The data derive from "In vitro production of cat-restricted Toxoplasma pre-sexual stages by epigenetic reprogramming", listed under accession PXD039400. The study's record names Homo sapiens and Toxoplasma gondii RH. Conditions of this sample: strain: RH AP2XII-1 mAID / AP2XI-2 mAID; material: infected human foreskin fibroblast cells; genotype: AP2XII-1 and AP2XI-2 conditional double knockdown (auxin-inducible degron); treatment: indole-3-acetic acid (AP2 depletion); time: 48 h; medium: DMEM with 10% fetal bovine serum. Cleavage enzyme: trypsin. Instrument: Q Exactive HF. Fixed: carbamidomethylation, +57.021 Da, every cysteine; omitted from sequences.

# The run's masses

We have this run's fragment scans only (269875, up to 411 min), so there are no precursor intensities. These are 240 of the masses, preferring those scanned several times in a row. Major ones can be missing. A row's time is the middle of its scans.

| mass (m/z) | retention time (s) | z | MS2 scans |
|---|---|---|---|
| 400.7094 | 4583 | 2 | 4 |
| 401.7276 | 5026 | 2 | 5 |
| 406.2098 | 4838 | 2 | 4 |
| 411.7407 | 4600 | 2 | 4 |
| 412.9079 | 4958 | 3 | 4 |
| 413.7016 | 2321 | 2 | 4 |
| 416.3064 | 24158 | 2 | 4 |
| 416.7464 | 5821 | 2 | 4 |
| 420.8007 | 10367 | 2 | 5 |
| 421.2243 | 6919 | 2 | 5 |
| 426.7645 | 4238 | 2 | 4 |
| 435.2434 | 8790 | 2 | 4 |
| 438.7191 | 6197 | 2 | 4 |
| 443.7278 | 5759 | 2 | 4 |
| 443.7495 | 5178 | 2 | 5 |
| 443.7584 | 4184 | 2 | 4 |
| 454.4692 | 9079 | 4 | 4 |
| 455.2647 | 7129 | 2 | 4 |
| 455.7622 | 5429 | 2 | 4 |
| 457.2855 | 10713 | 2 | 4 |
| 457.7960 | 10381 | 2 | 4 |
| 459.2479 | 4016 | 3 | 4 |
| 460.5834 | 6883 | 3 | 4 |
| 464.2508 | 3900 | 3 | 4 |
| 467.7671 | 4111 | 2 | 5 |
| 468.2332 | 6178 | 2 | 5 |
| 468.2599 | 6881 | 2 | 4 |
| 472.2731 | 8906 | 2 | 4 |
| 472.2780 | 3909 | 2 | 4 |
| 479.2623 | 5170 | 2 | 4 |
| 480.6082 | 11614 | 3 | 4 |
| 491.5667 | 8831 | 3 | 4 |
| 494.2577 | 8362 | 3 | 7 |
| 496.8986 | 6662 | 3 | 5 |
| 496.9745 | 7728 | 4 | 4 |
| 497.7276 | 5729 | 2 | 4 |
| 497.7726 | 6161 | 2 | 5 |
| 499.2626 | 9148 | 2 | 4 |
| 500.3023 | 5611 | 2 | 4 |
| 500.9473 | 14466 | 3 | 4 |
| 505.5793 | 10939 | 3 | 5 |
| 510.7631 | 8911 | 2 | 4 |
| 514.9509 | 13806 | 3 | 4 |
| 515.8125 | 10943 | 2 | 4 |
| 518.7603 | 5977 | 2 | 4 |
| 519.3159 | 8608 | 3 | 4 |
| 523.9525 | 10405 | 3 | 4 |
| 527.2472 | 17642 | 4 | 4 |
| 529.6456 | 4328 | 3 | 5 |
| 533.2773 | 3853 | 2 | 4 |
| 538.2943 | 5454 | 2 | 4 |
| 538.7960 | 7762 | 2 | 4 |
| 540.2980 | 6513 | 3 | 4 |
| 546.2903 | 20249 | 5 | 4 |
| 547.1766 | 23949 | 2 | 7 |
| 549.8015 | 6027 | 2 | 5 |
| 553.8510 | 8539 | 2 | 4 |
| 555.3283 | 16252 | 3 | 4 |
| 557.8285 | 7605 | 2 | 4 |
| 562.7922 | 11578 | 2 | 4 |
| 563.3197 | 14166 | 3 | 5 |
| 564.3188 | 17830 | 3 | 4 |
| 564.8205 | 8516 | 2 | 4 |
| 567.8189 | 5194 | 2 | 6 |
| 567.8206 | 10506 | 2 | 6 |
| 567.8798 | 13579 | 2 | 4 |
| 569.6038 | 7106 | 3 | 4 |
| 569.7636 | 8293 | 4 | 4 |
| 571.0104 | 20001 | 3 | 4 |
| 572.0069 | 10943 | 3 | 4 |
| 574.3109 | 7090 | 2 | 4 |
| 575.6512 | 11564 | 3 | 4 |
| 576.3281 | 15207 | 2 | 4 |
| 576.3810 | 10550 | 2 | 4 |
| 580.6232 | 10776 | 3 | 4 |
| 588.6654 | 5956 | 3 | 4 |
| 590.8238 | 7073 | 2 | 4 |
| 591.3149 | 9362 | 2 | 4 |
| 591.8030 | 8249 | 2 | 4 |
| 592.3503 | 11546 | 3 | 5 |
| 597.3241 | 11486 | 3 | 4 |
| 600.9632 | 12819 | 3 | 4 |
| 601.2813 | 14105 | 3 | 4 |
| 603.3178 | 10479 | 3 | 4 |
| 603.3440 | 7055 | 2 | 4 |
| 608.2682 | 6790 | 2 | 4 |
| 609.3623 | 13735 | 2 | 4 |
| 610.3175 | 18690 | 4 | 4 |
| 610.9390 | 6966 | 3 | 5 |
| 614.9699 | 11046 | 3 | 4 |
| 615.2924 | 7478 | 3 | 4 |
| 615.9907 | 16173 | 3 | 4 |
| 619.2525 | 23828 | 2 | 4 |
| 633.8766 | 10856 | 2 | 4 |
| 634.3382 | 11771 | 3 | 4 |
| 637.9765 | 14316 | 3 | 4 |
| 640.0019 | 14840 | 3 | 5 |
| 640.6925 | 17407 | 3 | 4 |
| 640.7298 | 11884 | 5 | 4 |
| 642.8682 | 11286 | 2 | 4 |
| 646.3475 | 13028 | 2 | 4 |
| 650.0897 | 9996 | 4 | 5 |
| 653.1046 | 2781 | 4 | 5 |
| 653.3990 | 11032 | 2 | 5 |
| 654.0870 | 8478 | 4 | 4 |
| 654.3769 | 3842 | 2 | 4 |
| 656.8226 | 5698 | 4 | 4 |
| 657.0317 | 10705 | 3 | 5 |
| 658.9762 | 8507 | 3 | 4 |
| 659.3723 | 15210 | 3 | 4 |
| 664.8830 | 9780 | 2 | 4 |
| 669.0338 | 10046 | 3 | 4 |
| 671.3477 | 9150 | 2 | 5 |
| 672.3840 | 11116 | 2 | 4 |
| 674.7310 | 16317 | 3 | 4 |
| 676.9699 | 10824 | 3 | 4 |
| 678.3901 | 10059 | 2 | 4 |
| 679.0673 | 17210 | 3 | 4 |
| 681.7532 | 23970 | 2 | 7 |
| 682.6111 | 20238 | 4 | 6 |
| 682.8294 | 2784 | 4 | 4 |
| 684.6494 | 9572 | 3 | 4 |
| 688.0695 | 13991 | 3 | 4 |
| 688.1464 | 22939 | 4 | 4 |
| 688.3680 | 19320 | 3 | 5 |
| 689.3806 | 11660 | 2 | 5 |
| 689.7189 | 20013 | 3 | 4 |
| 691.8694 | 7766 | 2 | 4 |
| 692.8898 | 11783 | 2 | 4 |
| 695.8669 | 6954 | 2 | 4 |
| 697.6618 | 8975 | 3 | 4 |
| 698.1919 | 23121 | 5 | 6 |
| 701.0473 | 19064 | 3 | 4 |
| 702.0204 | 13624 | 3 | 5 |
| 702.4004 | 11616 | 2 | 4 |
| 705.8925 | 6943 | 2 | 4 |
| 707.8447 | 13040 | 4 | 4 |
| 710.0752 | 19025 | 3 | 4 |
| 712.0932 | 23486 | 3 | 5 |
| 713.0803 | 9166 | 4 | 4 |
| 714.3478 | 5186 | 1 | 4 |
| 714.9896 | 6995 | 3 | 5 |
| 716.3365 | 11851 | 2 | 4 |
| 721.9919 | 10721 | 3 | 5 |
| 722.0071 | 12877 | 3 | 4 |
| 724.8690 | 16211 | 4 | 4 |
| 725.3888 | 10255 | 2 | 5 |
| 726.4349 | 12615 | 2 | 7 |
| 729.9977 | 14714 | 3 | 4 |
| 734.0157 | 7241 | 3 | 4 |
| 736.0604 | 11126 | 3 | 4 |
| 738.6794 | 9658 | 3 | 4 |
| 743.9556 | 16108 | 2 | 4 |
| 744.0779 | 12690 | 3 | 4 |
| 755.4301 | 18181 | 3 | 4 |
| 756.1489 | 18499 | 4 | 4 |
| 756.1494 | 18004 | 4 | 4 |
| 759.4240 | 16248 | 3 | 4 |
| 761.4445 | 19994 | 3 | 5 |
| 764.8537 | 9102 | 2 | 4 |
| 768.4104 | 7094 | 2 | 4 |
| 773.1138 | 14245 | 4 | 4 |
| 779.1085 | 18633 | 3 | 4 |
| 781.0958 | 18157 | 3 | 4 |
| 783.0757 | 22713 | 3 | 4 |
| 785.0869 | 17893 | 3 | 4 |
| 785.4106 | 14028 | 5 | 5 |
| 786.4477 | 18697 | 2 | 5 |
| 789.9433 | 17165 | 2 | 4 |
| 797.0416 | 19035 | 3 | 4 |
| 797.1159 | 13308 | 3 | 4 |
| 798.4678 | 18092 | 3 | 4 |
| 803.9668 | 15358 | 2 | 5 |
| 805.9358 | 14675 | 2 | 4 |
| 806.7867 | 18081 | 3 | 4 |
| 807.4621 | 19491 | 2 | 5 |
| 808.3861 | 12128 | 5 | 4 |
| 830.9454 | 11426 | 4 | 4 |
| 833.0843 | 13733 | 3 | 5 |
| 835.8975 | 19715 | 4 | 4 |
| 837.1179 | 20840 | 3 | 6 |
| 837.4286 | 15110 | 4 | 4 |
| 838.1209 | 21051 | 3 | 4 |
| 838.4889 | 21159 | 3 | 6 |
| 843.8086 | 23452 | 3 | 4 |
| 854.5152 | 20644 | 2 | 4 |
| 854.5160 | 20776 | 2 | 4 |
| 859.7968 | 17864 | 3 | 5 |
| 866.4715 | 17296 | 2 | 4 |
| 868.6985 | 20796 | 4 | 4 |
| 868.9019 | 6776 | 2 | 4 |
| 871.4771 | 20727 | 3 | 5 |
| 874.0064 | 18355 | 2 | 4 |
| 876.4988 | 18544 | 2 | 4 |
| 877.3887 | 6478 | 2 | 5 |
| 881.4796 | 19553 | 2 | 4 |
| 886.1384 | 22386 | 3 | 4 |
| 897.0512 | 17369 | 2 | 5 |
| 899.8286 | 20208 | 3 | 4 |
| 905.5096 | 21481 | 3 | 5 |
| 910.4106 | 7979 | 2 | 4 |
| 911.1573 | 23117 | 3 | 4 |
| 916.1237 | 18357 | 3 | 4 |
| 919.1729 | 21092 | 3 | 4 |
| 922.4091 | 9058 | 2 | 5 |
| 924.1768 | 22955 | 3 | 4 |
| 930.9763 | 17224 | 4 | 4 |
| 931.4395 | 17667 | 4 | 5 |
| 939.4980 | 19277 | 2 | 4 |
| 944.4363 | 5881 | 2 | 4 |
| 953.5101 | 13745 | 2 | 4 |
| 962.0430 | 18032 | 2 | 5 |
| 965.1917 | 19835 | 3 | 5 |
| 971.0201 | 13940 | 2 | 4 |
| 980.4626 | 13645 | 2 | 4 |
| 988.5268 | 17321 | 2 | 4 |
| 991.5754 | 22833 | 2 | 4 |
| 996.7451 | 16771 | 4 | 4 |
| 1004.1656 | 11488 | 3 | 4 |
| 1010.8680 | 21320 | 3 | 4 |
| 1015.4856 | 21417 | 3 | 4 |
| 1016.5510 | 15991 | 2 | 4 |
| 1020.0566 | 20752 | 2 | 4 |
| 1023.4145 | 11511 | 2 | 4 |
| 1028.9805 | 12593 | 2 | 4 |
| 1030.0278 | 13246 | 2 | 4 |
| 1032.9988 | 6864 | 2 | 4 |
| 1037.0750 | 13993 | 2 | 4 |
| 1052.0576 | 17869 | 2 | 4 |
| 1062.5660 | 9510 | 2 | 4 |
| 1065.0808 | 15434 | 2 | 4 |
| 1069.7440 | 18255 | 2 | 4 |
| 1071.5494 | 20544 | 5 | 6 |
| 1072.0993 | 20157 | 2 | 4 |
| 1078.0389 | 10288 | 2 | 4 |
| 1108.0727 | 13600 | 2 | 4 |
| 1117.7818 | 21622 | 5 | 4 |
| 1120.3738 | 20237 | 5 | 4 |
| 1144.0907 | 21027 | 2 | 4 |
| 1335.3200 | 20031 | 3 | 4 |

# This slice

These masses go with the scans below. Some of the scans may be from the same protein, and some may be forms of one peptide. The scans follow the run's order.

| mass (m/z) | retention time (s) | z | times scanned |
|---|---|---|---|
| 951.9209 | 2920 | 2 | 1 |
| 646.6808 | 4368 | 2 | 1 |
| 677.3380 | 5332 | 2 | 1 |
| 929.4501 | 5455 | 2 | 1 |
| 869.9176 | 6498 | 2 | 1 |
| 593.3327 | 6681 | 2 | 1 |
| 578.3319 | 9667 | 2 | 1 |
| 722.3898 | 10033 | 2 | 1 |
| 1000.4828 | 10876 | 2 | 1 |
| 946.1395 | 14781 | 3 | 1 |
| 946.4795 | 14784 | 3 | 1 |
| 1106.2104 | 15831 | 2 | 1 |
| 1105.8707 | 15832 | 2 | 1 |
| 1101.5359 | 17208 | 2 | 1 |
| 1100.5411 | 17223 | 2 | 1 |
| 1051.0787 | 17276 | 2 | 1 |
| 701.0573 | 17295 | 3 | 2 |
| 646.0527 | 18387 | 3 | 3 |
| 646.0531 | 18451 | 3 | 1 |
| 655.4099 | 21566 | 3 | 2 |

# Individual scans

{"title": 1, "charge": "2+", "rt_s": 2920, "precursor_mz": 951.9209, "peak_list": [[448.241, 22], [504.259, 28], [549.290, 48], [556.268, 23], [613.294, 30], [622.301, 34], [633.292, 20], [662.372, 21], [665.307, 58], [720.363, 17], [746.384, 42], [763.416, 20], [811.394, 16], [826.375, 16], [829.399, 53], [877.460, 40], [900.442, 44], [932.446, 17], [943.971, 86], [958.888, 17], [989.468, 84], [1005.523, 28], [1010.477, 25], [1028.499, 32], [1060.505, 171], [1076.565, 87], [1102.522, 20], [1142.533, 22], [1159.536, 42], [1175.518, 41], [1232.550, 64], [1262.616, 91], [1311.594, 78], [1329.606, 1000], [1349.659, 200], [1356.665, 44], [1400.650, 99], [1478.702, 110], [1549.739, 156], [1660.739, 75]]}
Proposed peptide: AGSTDAAPGDAGGEIEGANSR, fairly high
From: WD domain, G-beta repeat-containing protein (BN1205_057850, B9QJ70, Toxoplasma gondii)
Fragment ions:
504.26 → y5
633.29 → y6
665.31 → y14²⁺
746.38 → y7
932.45 → y9
989.47 → y10
1060.51 → y11
1175.52 → y12
1232.55 → y13
1311.59 → y14-H2O
1329.61 → y14
1400.65 → y15

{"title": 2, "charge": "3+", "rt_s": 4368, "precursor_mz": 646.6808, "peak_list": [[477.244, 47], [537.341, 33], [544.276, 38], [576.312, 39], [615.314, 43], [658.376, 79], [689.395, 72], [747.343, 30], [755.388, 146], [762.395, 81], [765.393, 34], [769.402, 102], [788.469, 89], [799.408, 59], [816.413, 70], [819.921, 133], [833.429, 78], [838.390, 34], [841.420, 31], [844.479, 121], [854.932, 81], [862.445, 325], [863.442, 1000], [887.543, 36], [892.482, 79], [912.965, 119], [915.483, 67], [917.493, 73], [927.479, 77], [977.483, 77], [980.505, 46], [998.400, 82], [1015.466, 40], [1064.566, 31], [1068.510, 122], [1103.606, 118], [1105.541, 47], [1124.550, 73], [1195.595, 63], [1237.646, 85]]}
Proposed peptide: LVSTSGRPVNPGDICPIR, fairly high
From: WD domain, G-beta repeat-containing protein (BN1205_057850, B9QJ70, Toxoplasma gondii)
Fragment ions:
658.38 → y5
755.39 → y6-H2O
769.40 → y14²⁺
819.92 → y15²⁺
854.93 → y16-NH3²⁺
863.44 → y16²⁺
912.97 → y17²⁺
927.48 → y8
1237.65 → y11

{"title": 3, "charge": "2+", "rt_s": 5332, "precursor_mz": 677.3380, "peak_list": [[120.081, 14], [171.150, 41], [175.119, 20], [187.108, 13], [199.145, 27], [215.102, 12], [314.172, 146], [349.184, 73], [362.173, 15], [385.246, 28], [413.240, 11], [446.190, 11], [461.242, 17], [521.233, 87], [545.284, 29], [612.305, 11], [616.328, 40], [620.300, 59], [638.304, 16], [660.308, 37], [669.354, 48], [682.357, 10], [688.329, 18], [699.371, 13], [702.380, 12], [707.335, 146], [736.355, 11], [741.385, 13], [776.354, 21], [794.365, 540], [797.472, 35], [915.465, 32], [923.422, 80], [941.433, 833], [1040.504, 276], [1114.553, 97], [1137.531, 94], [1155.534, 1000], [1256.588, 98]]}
Proposed peptide: VVDVFSSVGDSSR, high
From: WD domain, G-beta repeat-containing protein (BN1205_057850, B9QJ70, Toxoplasma gondii)
Fragment ions:
120.08 → imm(F)
171.15 → a2
175.12 → y1
187.11 → int(SV)
199.15 → b2
215.10 → int(VD)
314.17 → b3
349.18 → y3
362.17 → int(DVF)
385.25 → a4
413.24 → b4
461.24 → int(VDVF)
521.23 → y5
620.30 → y6
707.34 → y7
776.35 → y8-H2O
794.37 → y8
923.42 → y9-H2O
941.43 → y9
1040.50 → y10
1155.53 → y11

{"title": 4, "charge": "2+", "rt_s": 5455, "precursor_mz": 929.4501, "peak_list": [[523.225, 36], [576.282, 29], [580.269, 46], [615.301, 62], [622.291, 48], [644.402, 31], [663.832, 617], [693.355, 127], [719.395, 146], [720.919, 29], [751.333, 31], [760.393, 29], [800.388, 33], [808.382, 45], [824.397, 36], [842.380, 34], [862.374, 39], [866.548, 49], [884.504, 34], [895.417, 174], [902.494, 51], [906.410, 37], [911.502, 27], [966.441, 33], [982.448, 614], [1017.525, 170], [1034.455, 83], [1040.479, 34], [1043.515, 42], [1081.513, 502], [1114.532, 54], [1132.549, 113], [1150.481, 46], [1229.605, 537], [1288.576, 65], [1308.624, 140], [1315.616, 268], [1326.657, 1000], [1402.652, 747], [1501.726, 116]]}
Proposed peptide: TSAPVSSFVSSDLSSGSSR, high
From: GCF C-terminal domain-containing protein (BN1205_007440, B9QQ97, Toxoplasma gondii)
Fragment ions:
580.27 → y6
693.36 → y7
808.38 → y8
895.42 → y9
982.45 → y10
1081.51 → y11
1315.62 → y13
1402.65 → y14
1501.73 → y15

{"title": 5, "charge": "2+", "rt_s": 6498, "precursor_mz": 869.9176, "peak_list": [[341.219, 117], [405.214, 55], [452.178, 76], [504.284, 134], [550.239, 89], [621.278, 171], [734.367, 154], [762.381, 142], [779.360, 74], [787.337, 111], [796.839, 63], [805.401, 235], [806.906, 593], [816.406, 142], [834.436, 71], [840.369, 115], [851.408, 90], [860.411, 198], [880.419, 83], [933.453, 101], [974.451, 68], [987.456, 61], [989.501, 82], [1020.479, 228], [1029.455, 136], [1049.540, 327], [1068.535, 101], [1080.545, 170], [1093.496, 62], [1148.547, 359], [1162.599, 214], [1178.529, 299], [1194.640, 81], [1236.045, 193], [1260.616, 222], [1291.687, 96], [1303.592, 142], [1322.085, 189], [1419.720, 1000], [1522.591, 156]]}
Proposed peptide: no confident match
Part of the spectrum fits: NNPAIVIIGNNGQIHYDHQNDGASQALASCQR (4+), giving y4 550.24, y5 621.28, y7 805.40, y8 933.45, y11 1148.55

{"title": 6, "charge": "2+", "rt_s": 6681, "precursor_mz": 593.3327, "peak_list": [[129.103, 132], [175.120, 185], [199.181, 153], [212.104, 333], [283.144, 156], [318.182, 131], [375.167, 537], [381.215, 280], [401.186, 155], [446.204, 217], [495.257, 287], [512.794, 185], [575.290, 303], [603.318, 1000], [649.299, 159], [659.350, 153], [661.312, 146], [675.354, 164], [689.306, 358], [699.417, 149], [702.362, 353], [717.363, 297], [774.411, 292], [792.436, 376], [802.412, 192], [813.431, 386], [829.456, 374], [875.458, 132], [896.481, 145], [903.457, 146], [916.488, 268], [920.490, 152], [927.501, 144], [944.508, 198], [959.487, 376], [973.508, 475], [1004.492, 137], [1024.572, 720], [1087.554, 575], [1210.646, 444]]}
Proposed peptide: ILEQVPDMIK, low
From: GCF C-terminal domain-containing protein (BN1205_007440, B9QQ97, Toxoplasma gondii), if the peptide is right
Fragment ions:
129.10 → y1-H2O
199.18 → a2
603.32 → y5
813.43 → y7-NH3
959.49 → y8

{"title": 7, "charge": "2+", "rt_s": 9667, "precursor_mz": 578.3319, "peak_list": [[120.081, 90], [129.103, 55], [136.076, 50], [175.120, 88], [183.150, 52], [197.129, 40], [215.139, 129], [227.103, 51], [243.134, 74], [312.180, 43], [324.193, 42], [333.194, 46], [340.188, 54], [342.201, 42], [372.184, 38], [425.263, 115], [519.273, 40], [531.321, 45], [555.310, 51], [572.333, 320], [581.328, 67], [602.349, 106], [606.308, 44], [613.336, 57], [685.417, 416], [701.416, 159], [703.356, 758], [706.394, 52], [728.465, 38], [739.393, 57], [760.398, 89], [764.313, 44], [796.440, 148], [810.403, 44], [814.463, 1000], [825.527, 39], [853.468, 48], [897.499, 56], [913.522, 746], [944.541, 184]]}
Proposed peptide: ELVELFLHR, high
From: GCF C-terminal domain-containing protein (BN1205_007440, B9QQ97, Toxoplasma gondii)
Fragment ions:
120.08 → imm(F)
175.12 → y1
215.14 → a2
243.13 → b2
312.18 → y2
324.19 → b3-H2O
342.20 → b3
425.26 → y3
555.31 → y4-NH3
572.33 → y4
685.42 → y5
796.44 → y6-H2O
814.46 → y6
913.52 → y7

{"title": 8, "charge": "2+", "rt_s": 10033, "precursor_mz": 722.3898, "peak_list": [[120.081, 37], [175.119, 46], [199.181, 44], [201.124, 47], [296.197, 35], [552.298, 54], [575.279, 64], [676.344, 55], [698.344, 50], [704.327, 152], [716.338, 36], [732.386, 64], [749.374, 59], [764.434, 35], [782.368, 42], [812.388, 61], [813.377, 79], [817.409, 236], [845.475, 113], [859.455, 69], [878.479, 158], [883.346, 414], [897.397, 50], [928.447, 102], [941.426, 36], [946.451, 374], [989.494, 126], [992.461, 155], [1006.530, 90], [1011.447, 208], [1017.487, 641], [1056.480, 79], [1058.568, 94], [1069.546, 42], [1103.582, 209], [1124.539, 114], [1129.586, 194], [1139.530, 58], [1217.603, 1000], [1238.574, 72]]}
Proposed peptide: ILSLAELEEAEAR, high
From: GCF C-terminal domain-containing protein (BN1205_007440, B9QQ97, Toxoplasma gondii)
Fragment ions:
175.12 → y1
199.18 → a2
201.12 → int(LS)
296.20 → b3-H2O
575.28 → y5
704.33 → y6
817.41 → y7
928.45 → y8-H2O
946.45 → y8
1017.49 → y9
1217.60 → y11

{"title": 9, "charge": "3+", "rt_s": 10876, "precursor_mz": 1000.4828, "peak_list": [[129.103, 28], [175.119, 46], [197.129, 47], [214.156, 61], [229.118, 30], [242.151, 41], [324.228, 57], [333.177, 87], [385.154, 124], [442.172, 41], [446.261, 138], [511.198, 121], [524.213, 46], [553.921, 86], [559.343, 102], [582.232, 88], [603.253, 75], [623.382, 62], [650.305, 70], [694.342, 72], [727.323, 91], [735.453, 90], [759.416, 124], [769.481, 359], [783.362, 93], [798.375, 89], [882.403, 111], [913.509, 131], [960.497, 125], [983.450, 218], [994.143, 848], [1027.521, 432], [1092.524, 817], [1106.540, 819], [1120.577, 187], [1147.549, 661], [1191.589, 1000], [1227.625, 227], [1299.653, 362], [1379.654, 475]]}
Proposed peptide: QLCGSAAQETENGDRSEEGPLPLLLADK selected as M+1, very low; Q[Deamidated]LCGSAAQETENGDRSEEGPLPLLLADK, very low; QLCGSAAQETEN[Deamidated]GDRSEEGPLPLLLADK, very low
From: WD domain, G-beta repeat-containing protein (BN1205_057850, B9QJ70, Toxoplasma gondii), if the peptide is right
Fragment ions (first sequence):
129.10 → y1-H2O
214.16 → a2
242.15 → b2
324.23 → int(LPL)
333.18 → y3
385.15 → b3-NH3
442.17 → b4-NH3
446.26 → y4
559.34 → y5
769.48 → y7
994.14 → parent-H2O³⁺
1027.52 → y19²⁺
1147.55 → y21-NH3²⁺
1191.59 → y22²⁺

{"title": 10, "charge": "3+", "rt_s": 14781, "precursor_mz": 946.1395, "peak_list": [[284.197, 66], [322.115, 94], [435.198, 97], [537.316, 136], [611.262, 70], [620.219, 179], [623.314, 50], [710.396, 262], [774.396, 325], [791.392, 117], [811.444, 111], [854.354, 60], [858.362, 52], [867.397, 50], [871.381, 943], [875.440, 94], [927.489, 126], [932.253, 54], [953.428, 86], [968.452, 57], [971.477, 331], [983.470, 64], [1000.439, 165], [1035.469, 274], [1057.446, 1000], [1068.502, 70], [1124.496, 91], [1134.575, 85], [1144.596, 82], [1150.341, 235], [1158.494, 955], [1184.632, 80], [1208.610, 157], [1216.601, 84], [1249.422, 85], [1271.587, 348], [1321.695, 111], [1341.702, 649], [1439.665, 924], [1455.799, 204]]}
Proposed peptide: GLLLFPLDANTGGGTSSTVCTPGAGLM[Oxidation]GR, low
From: WD domain, G-beta repeat-containing protein (BN1205_057850, B9QJ70, Toxoplasma gondii), if the peptide is right
Fragment ions:
284.20 → b3
710.40 → y8-CH4SO
774.40 → y8
811.44 → y9-CH4SO
875.44 → y9
971.48 → y10-CH4SO
1035.47 → y10

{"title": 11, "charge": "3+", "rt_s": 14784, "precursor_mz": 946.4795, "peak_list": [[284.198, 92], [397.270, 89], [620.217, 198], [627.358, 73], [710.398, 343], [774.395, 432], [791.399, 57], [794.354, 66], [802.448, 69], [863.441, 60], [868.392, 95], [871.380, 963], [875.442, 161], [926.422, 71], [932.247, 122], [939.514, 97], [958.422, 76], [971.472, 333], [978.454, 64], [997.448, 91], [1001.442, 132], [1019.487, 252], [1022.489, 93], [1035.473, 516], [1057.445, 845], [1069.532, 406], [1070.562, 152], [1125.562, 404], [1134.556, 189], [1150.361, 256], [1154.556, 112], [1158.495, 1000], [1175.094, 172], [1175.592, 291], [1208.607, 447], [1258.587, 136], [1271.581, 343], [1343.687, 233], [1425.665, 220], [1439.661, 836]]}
Proposed peptide: GLLLFPLDANTGGGTSSTVCTPGAGLM[Oxidation]GR selected as M+1, low; GLLLFPLDANTGGGTSSTVCTP[Oxidation]GAGLMGR selected as M+1, very low
Too few site-determining ions to place the modification firmly.
From: WD domain, G-beta repeat-containing protein (BN1205_057850, B9QJ70, Toxoplasma gondii), if the peptide is right
Fragment ions (first sequence):
284.20 → b3
710.40 → y8-CH4SO
774.40 → y8
875.44 → y9
971.47 → y10-CH4SO
1035.47 → y10

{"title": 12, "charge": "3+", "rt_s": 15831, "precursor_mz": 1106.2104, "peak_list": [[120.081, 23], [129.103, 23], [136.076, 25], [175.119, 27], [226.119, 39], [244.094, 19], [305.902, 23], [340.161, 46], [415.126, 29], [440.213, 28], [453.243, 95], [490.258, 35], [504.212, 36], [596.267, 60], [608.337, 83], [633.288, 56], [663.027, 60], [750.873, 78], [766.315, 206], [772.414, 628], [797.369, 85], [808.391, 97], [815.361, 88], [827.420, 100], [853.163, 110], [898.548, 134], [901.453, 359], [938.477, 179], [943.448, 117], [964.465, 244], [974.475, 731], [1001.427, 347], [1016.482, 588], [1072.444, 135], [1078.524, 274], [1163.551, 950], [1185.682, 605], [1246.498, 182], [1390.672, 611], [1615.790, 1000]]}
Proposed peptide: LADGM[Oxidation]PLSDNSEVLLEPQNLFDEPACAVVR selected as M+1, fairly high
From: WD domain, G-beta repeat-containing protein (BN1205_057850, B9QJ70, Toxoplasma gondii)
Fragment ions:
120.08 → imm(F)
175.12 → y1
226.12 → int(PQ)
244.09 → int(ADG)
340.16 → int(PQN)
440.21 → b5-CH4SO
453.24 → int(PQNL)
504.21 → b5
750.87 → y13-H2O²⁺
772.41 → y7
808.39 → y14²⁺
901.45 → y8
1016.48 → y9
1163.55 → y10
1390.67 → y12
1615.79 → y14

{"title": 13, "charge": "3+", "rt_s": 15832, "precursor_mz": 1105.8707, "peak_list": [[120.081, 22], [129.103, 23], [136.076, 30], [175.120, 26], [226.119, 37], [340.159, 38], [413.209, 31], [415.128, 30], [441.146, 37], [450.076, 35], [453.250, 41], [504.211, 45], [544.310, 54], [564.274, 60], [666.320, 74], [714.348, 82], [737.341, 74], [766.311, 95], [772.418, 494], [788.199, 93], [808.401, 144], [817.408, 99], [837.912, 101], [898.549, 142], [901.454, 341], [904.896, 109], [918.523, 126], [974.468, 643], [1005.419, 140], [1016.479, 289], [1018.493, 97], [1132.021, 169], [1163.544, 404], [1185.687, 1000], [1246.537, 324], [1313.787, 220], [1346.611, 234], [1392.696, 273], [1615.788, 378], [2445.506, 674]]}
Proposed peptide: LADGM[Oxidation]PLSDNSEVLLEPQNLFDEPACAVVR, fairly high
From: WD domain, G-beta repeat-containing protein (BN1205_057850, B9QJ70, Toxoplasma gondii)
Fragment ions:
120.08 → imm(F)
175.12 → y1
340.16 → int(PQN)
504.21 → b5
714.35 → b7
772.42 → y7
808.40 → y14²⁺
901.45 → y8
1016.48 → y9
1163.54 → y10
1246.54 → b12
1615.79 → y14

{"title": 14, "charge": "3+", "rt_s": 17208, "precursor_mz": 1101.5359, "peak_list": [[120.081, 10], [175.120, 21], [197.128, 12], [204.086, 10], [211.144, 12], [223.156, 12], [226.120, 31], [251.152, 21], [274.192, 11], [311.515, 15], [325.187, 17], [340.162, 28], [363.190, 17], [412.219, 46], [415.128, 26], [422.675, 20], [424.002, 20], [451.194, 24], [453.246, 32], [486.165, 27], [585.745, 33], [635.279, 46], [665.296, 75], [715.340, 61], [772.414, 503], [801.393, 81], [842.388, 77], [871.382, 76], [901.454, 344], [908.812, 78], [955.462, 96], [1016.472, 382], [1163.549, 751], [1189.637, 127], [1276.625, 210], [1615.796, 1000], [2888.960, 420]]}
Proposed peptide: LADGMPLSDNSEVLLEPQNLFDEPACAVVR selected as M+3, low; LADGMPLSDN[Deamidated]SEVLLEPQNLFDEPACAVVR selected as M+2, very low
A deamidated peptide is hard to tell from a heavier isotope of the unmodified one.
From: WD domain, G-beta repeat-containing protein (BN1205_057850, B9QJ70, Toxoplasma gondii)
Fragment ions (first sequence):
120.08 → imm(F)
175.12 → y1
211.14 → int(PL)
226.12 → int(PQ)
274.19 → y2
340.16 → int(PQN)
453.25 → int(PQNL)
715.34 → int(PQNLFD)
772.41 → y7
901.45 → y8
1016.47 → y9
1163.55 → y10
1276.63 → y11
1615.80 → y14

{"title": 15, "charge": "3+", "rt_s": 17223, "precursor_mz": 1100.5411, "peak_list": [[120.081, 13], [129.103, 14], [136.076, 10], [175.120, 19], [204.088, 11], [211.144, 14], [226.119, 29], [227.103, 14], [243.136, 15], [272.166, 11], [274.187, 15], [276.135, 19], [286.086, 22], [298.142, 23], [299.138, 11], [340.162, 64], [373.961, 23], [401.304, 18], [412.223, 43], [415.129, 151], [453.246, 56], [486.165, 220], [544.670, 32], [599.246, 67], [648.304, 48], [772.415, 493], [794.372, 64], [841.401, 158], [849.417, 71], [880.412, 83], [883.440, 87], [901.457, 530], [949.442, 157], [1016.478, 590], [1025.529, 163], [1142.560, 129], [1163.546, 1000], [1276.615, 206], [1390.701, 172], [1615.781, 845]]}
Against scan 13, this peptide measures about 15.99 Da lighter. The peaks in common include scan 13's y1, y7, y8, y9, y10 and y14.
Proposed peptide: LADGMPLSDNSEVLLEPQNLFDEPACAVVR, fairly high
From: WD domain, G-beta repeat-containing protein (BN1205_057850, B9QJ70, Toxoplasma gondii)
Fragment ions:
120.08 → imm(F)
175.12 → y1
211.14 → int(PL)
226.12 → int(PQ)
227.10 → int(EP)
243.14 → int(LE)
274.19 → y2
298.14 → int(EPA)
340.16 → int(PQN)
453.25 → int(PQNL)
772.42 → y7
883.44 → y8-H2O
901.46 → y8
1016.48 → y9
1163.55 → y10
1276.62 → y11
1390.70 → y12
1615.78 → y14

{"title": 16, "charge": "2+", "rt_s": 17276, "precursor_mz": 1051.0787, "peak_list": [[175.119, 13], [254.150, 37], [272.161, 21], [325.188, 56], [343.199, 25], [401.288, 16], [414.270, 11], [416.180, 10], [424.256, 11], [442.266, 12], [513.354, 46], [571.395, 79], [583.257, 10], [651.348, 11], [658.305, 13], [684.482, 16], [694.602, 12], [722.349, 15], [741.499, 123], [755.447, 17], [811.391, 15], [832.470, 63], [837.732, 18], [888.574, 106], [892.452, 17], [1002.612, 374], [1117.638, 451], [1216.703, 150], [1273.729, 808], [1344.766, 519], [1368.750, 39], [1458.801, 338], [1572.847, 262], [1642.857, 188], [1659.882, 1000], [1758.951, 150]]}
Proposed peptide: GLTAVSNNAGVDNFGLGLLLR, high
From: Succinyl-CoA:3-ketoacid coenzyme A transferase 1, mitochondrial (OXCT1, P55809, Homo sapiens)
Fragment ions:
175.12 → y1
254.15 → b3-H2O
272.16 → b3
325.19 → b4-H2O
343.20 → b4
401.29 → y3
414.27 → a5
424.26 → b5-H2O
442.27 → b5
571.40 → y5
684.48 → y6
741.50 → y7
811.39 → b9-NH3
888.57 → y8
1002.61 → y9
1117.64 → y10
1216.70 → y11
1273.73 → y12
1344.77 → y13
1458.80 → y14
1572.85 → y15
1642.86 → y16-NH3
1659.88 → y16
1758.95 → y17

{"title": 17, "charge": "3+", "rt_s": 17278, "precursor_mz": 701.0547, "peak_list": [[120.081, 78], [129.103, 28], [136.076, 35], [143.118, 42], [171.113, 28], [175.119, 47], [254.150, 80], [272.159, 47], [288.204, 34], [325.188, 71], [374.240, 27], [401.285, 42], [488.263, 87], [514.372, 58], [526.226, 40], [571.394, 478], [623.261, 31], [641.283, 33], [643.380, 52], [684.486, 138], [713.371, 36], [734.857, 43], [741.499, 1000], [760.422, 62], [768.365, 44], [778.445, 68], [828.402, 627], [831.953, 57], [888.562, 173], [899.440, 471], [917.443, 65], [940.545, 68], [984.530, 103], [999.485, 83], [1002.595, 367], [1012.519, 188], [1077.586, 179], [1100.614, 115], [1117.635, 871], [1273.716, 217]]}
The same neutral mass as scan 16, at another charge and at about the same time. The peaks in common include scan 16's y3, y5, y6, y7, y8, y9, y10 and y12.
Proposed peptide: GLTAVSNNAGVDNFGLGLLLR, high
From: Succinyl-CoA:3-ketoacid coenzyme A transferase 1, mitochondrial (OXCT1, P55809, Homo sapiens)
Fragment ions:
120.08 → imm(F)
143.12 → a2
171.11 → b2
175.12 → y1
254.15 → b3-H2O
272.16 → b3
288.20 → y2
325.19 → b4-H2O
401.29 → y3
514.37 → y4
571.39 → y5
684.49 → y6
741.50 → y7
888.56 → y8
984.53 → b11
1002.60 → y9
1100.61 → y10-NH3
1117.64 → y10
1273.72 → y12

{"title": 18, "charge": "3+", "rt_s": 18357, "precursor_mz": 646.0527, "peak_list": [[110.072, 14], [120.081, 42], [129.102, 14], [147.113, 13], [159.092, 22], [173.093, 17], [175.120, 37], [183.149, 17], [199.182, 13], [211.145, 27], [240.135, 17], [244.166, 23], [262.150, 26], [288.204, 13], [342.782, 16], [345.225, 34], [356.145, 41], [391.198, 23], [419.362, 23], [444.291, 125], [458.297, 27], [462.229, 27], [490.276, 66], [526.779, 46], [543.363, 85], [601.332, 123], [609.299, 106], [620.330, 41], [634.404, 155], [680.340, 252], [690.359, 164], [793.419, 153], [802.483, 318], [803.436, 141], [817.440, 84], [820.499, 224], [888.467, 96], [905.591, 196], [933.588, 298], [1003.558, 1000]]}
Proposed peptide: LRPPVAVSLPLLAFAESR, high
From: WD domain, G-beta repeat-containing protein (BN1205_057850, B9QJ70, Toxoplasma gondii)
Fragment ions:
120.08 → imm(F)
175.12 → y1
183.15 → int(LP-CO)
211.15 → int(LP)
262.15 → y2
391.20 → y3
458.30 → b9-H2O²⁺
462.23 → y4
609.30 → y5
634.40 → b6
680.34 → y6
793.42 → y7
802.48 → b8-H2O
820.50 → b8
905.59 → a9
933.59 → b9
1003.56 → y9

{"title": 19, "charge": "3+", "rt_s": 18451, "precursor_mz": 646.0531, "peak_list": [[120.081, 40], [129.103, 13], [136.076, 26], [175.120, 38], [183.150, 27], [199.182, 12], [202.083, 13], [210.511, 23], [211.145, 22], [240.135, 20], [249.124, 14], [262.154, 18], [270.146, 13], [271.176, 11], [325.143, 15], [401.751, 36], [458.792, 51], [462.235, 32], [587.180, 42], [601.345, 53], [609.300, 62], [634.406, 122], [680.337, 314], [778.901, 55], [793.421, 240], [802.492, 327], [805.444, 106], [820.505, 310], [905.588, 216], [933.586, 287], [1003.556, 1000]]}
Same precursor as scan 18, but 2 min later. The peaks in common include scan 18's b9, y1, y2, y4, y5, y6, y7 and y9.
Proposed peptide: LRPPVAVSLPLLAFAESR, high
From: WD domain, G-beta repeat-containing protein (BN1205_057850, B9QJ70, Toxoplasma gondii)
Fragment ions:
120.08 → imm(F)
175.12 → y1
183.15 → int(LP-CO)
211.15 → int(LP)
262.15 → y2
401.75 → b8-H2O²⁺
458.79 → b9-NH3²⁺
462.24 → y4
609.30 → y5
634.41 → b6
680.34 → y6
793.42 → y7
802.49 → b8-H2O
820.51 → b8
933.59 → b9
1003.56 → y9

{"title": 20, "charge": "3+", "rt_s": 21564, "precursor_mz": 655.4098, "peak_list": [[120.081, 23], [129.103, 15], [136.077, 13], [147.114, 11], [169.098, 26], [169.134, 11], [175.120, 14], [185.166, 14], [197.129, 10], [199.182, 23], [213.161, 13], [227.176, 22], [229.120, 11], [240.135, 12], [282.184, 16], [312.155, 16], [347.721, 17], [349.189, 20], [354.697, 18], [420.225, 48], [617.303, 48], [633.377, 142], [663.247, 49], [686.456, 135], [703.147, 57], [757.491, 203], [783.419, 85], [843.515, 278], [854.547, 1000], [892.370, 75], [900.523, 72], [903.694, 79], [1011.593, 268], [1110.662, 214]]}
Proposed peptide: KPFFLPLPAVPAATLLLR, fairly high
From: WD domain, G-beta repeat-containing protein (BN1205_057850, B9QJ70, Toxoplasma gondii)
Fragment ions:
120.08 → imm(F)
169.10 → int(PA)
169.13 → int(VP-CO)
175.12 → y1
197.13 → int(VP)
199.18 → int(LL-CO)
227.18 → int(LL)
240.14 → int(PAA)
282.18 → int(LPA)
633.38 → b5
686.46 → y6
757.49 → y7
843.52 → b7
854.55 → y8
1011.59 → b9
1110.66 → b10

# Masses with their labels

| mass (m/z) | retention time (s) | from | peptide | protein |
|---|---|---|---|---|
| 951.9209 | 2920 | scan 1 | AGSTDAAPGDAGGEIEGANSR | WD domain, G-beta repeat-containing protein (B9QJ70) |
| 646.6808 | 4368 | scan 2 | LVSTSGRPVNPGDICPIR | WD domain, G-beta repeat-containing protein (B9QJ70) |
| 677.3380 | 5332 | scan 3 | VVDVFSSVGDSSR | WD domain, G-beta repeat-containing protein (B9QJ70) |
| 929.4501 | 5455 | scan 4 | TSAPVSSFVSSDLSSGSSR | GCF C-terminal domain-containing protein (B9QQ97) |
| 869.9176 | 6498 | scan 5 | unknown | - |
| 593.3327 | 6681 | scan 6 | ILEQVPDMIK (uncertain) | GCF C-terminal domain-containing protein (B9QQ97), if the peptide is right |
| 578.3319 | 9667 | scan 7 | ELVELFLHR | GCF C-terminal domain-containing protein (B9QQ97) |
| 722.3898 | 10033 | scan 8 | ILSLAELEEAEAR | GCF C-terminal domain-containing protein (B9QQ97) |
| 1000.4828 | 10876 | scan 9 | QLCGSAAQETENGDRSEEGPLPLLLADK selected as M+1 (only a guess) | WD domain, G-beta repeat-containing protein (B9QJ70), if the peptide is right |
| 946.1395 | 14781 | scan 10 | GLLLFPLDANTGGGTSSTVCTPGAGLM[Oxidation]GR (uncertain) | WD domain, G-beta repeat-containing protein (B9QJ70), if the peptide is right |
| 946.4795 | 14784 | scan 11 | GLLLFPLDANTGGGTSSTVCTPGAGLM[Oxidation]GR selected as M+1 (only a guess) | WD domain, G-beta repeat-containing protein (B9QJ70), if the peptide is right |
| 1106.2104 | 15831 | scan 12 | LADGM[Oxidation]PLSDNSEVLLEPQNLFDEPACAVVR selected as M+1 | WD domain, G-beta repeat-containing protein (B9QJ70) |
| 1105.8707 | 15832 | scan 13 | LADGM[Oxidation]PLSDNSEVLLEPQNLFDEPACAVVR | WD domain, G-beta repeat-containing protein (B9QJ70) |
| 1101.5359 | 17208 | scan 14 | LADGMPLSDNSEVLLEPQNLFDEPACAVVR selected as M+3 (uncertain) | WD domain, G-beta repeat-containing protein (B9QJ70) |
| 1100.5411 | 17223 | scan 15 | LADGMPLSDNSEVLLEPQNLFDEPACAVVR | WD domain, G-beta repeat-containing protein (B9QJ70) |
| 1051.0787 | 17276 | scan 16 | GLTAVSNNAGVDNFGLGLLLR | OXCT1 |
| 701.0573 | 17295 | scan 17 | GLTAVSNNAGVDNFGLGLLLR | OXCT1 |
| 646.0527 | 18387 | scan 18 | LRPPVAVSLPLLAFAESR | WD domain, G-beta repeat-containing protein (B9QJ70) |
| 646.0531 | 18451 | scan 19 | LRPPVAVSLPLLAFAESR | WD domain, G-beta repeat-containing protein (B9QJ70) |
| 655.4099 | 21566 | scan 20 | KPFFLPLPAVPAATLLLR | WD domain, G-beta repeat-containing protein (B9QJ70) |

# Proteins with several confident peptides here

- Scans 1, 2, 3, 12, 13, 14, 15, 18, 19 and 20: 6 peptides of WD domain, G-beta repeat-containing protein (BN1205_057850, B9QJ70, Toxoplasma gondii). These scans cover residues 4-21, 373-385, 472-492, 514-543, 638-655 and 709-726 of its 816 residues. Scans 9, 10 and 11 may belong here too.
- Scans 4, 7 and 8: 3 peptides of GCF C-terminal domain-containing protein (BN1205_007440, B9QQ97, Toxoplasma gondii). These scans cover residues 47-65, 357-369 and 1144-1152 of its 1284 residues. Scan 6 may belong here too.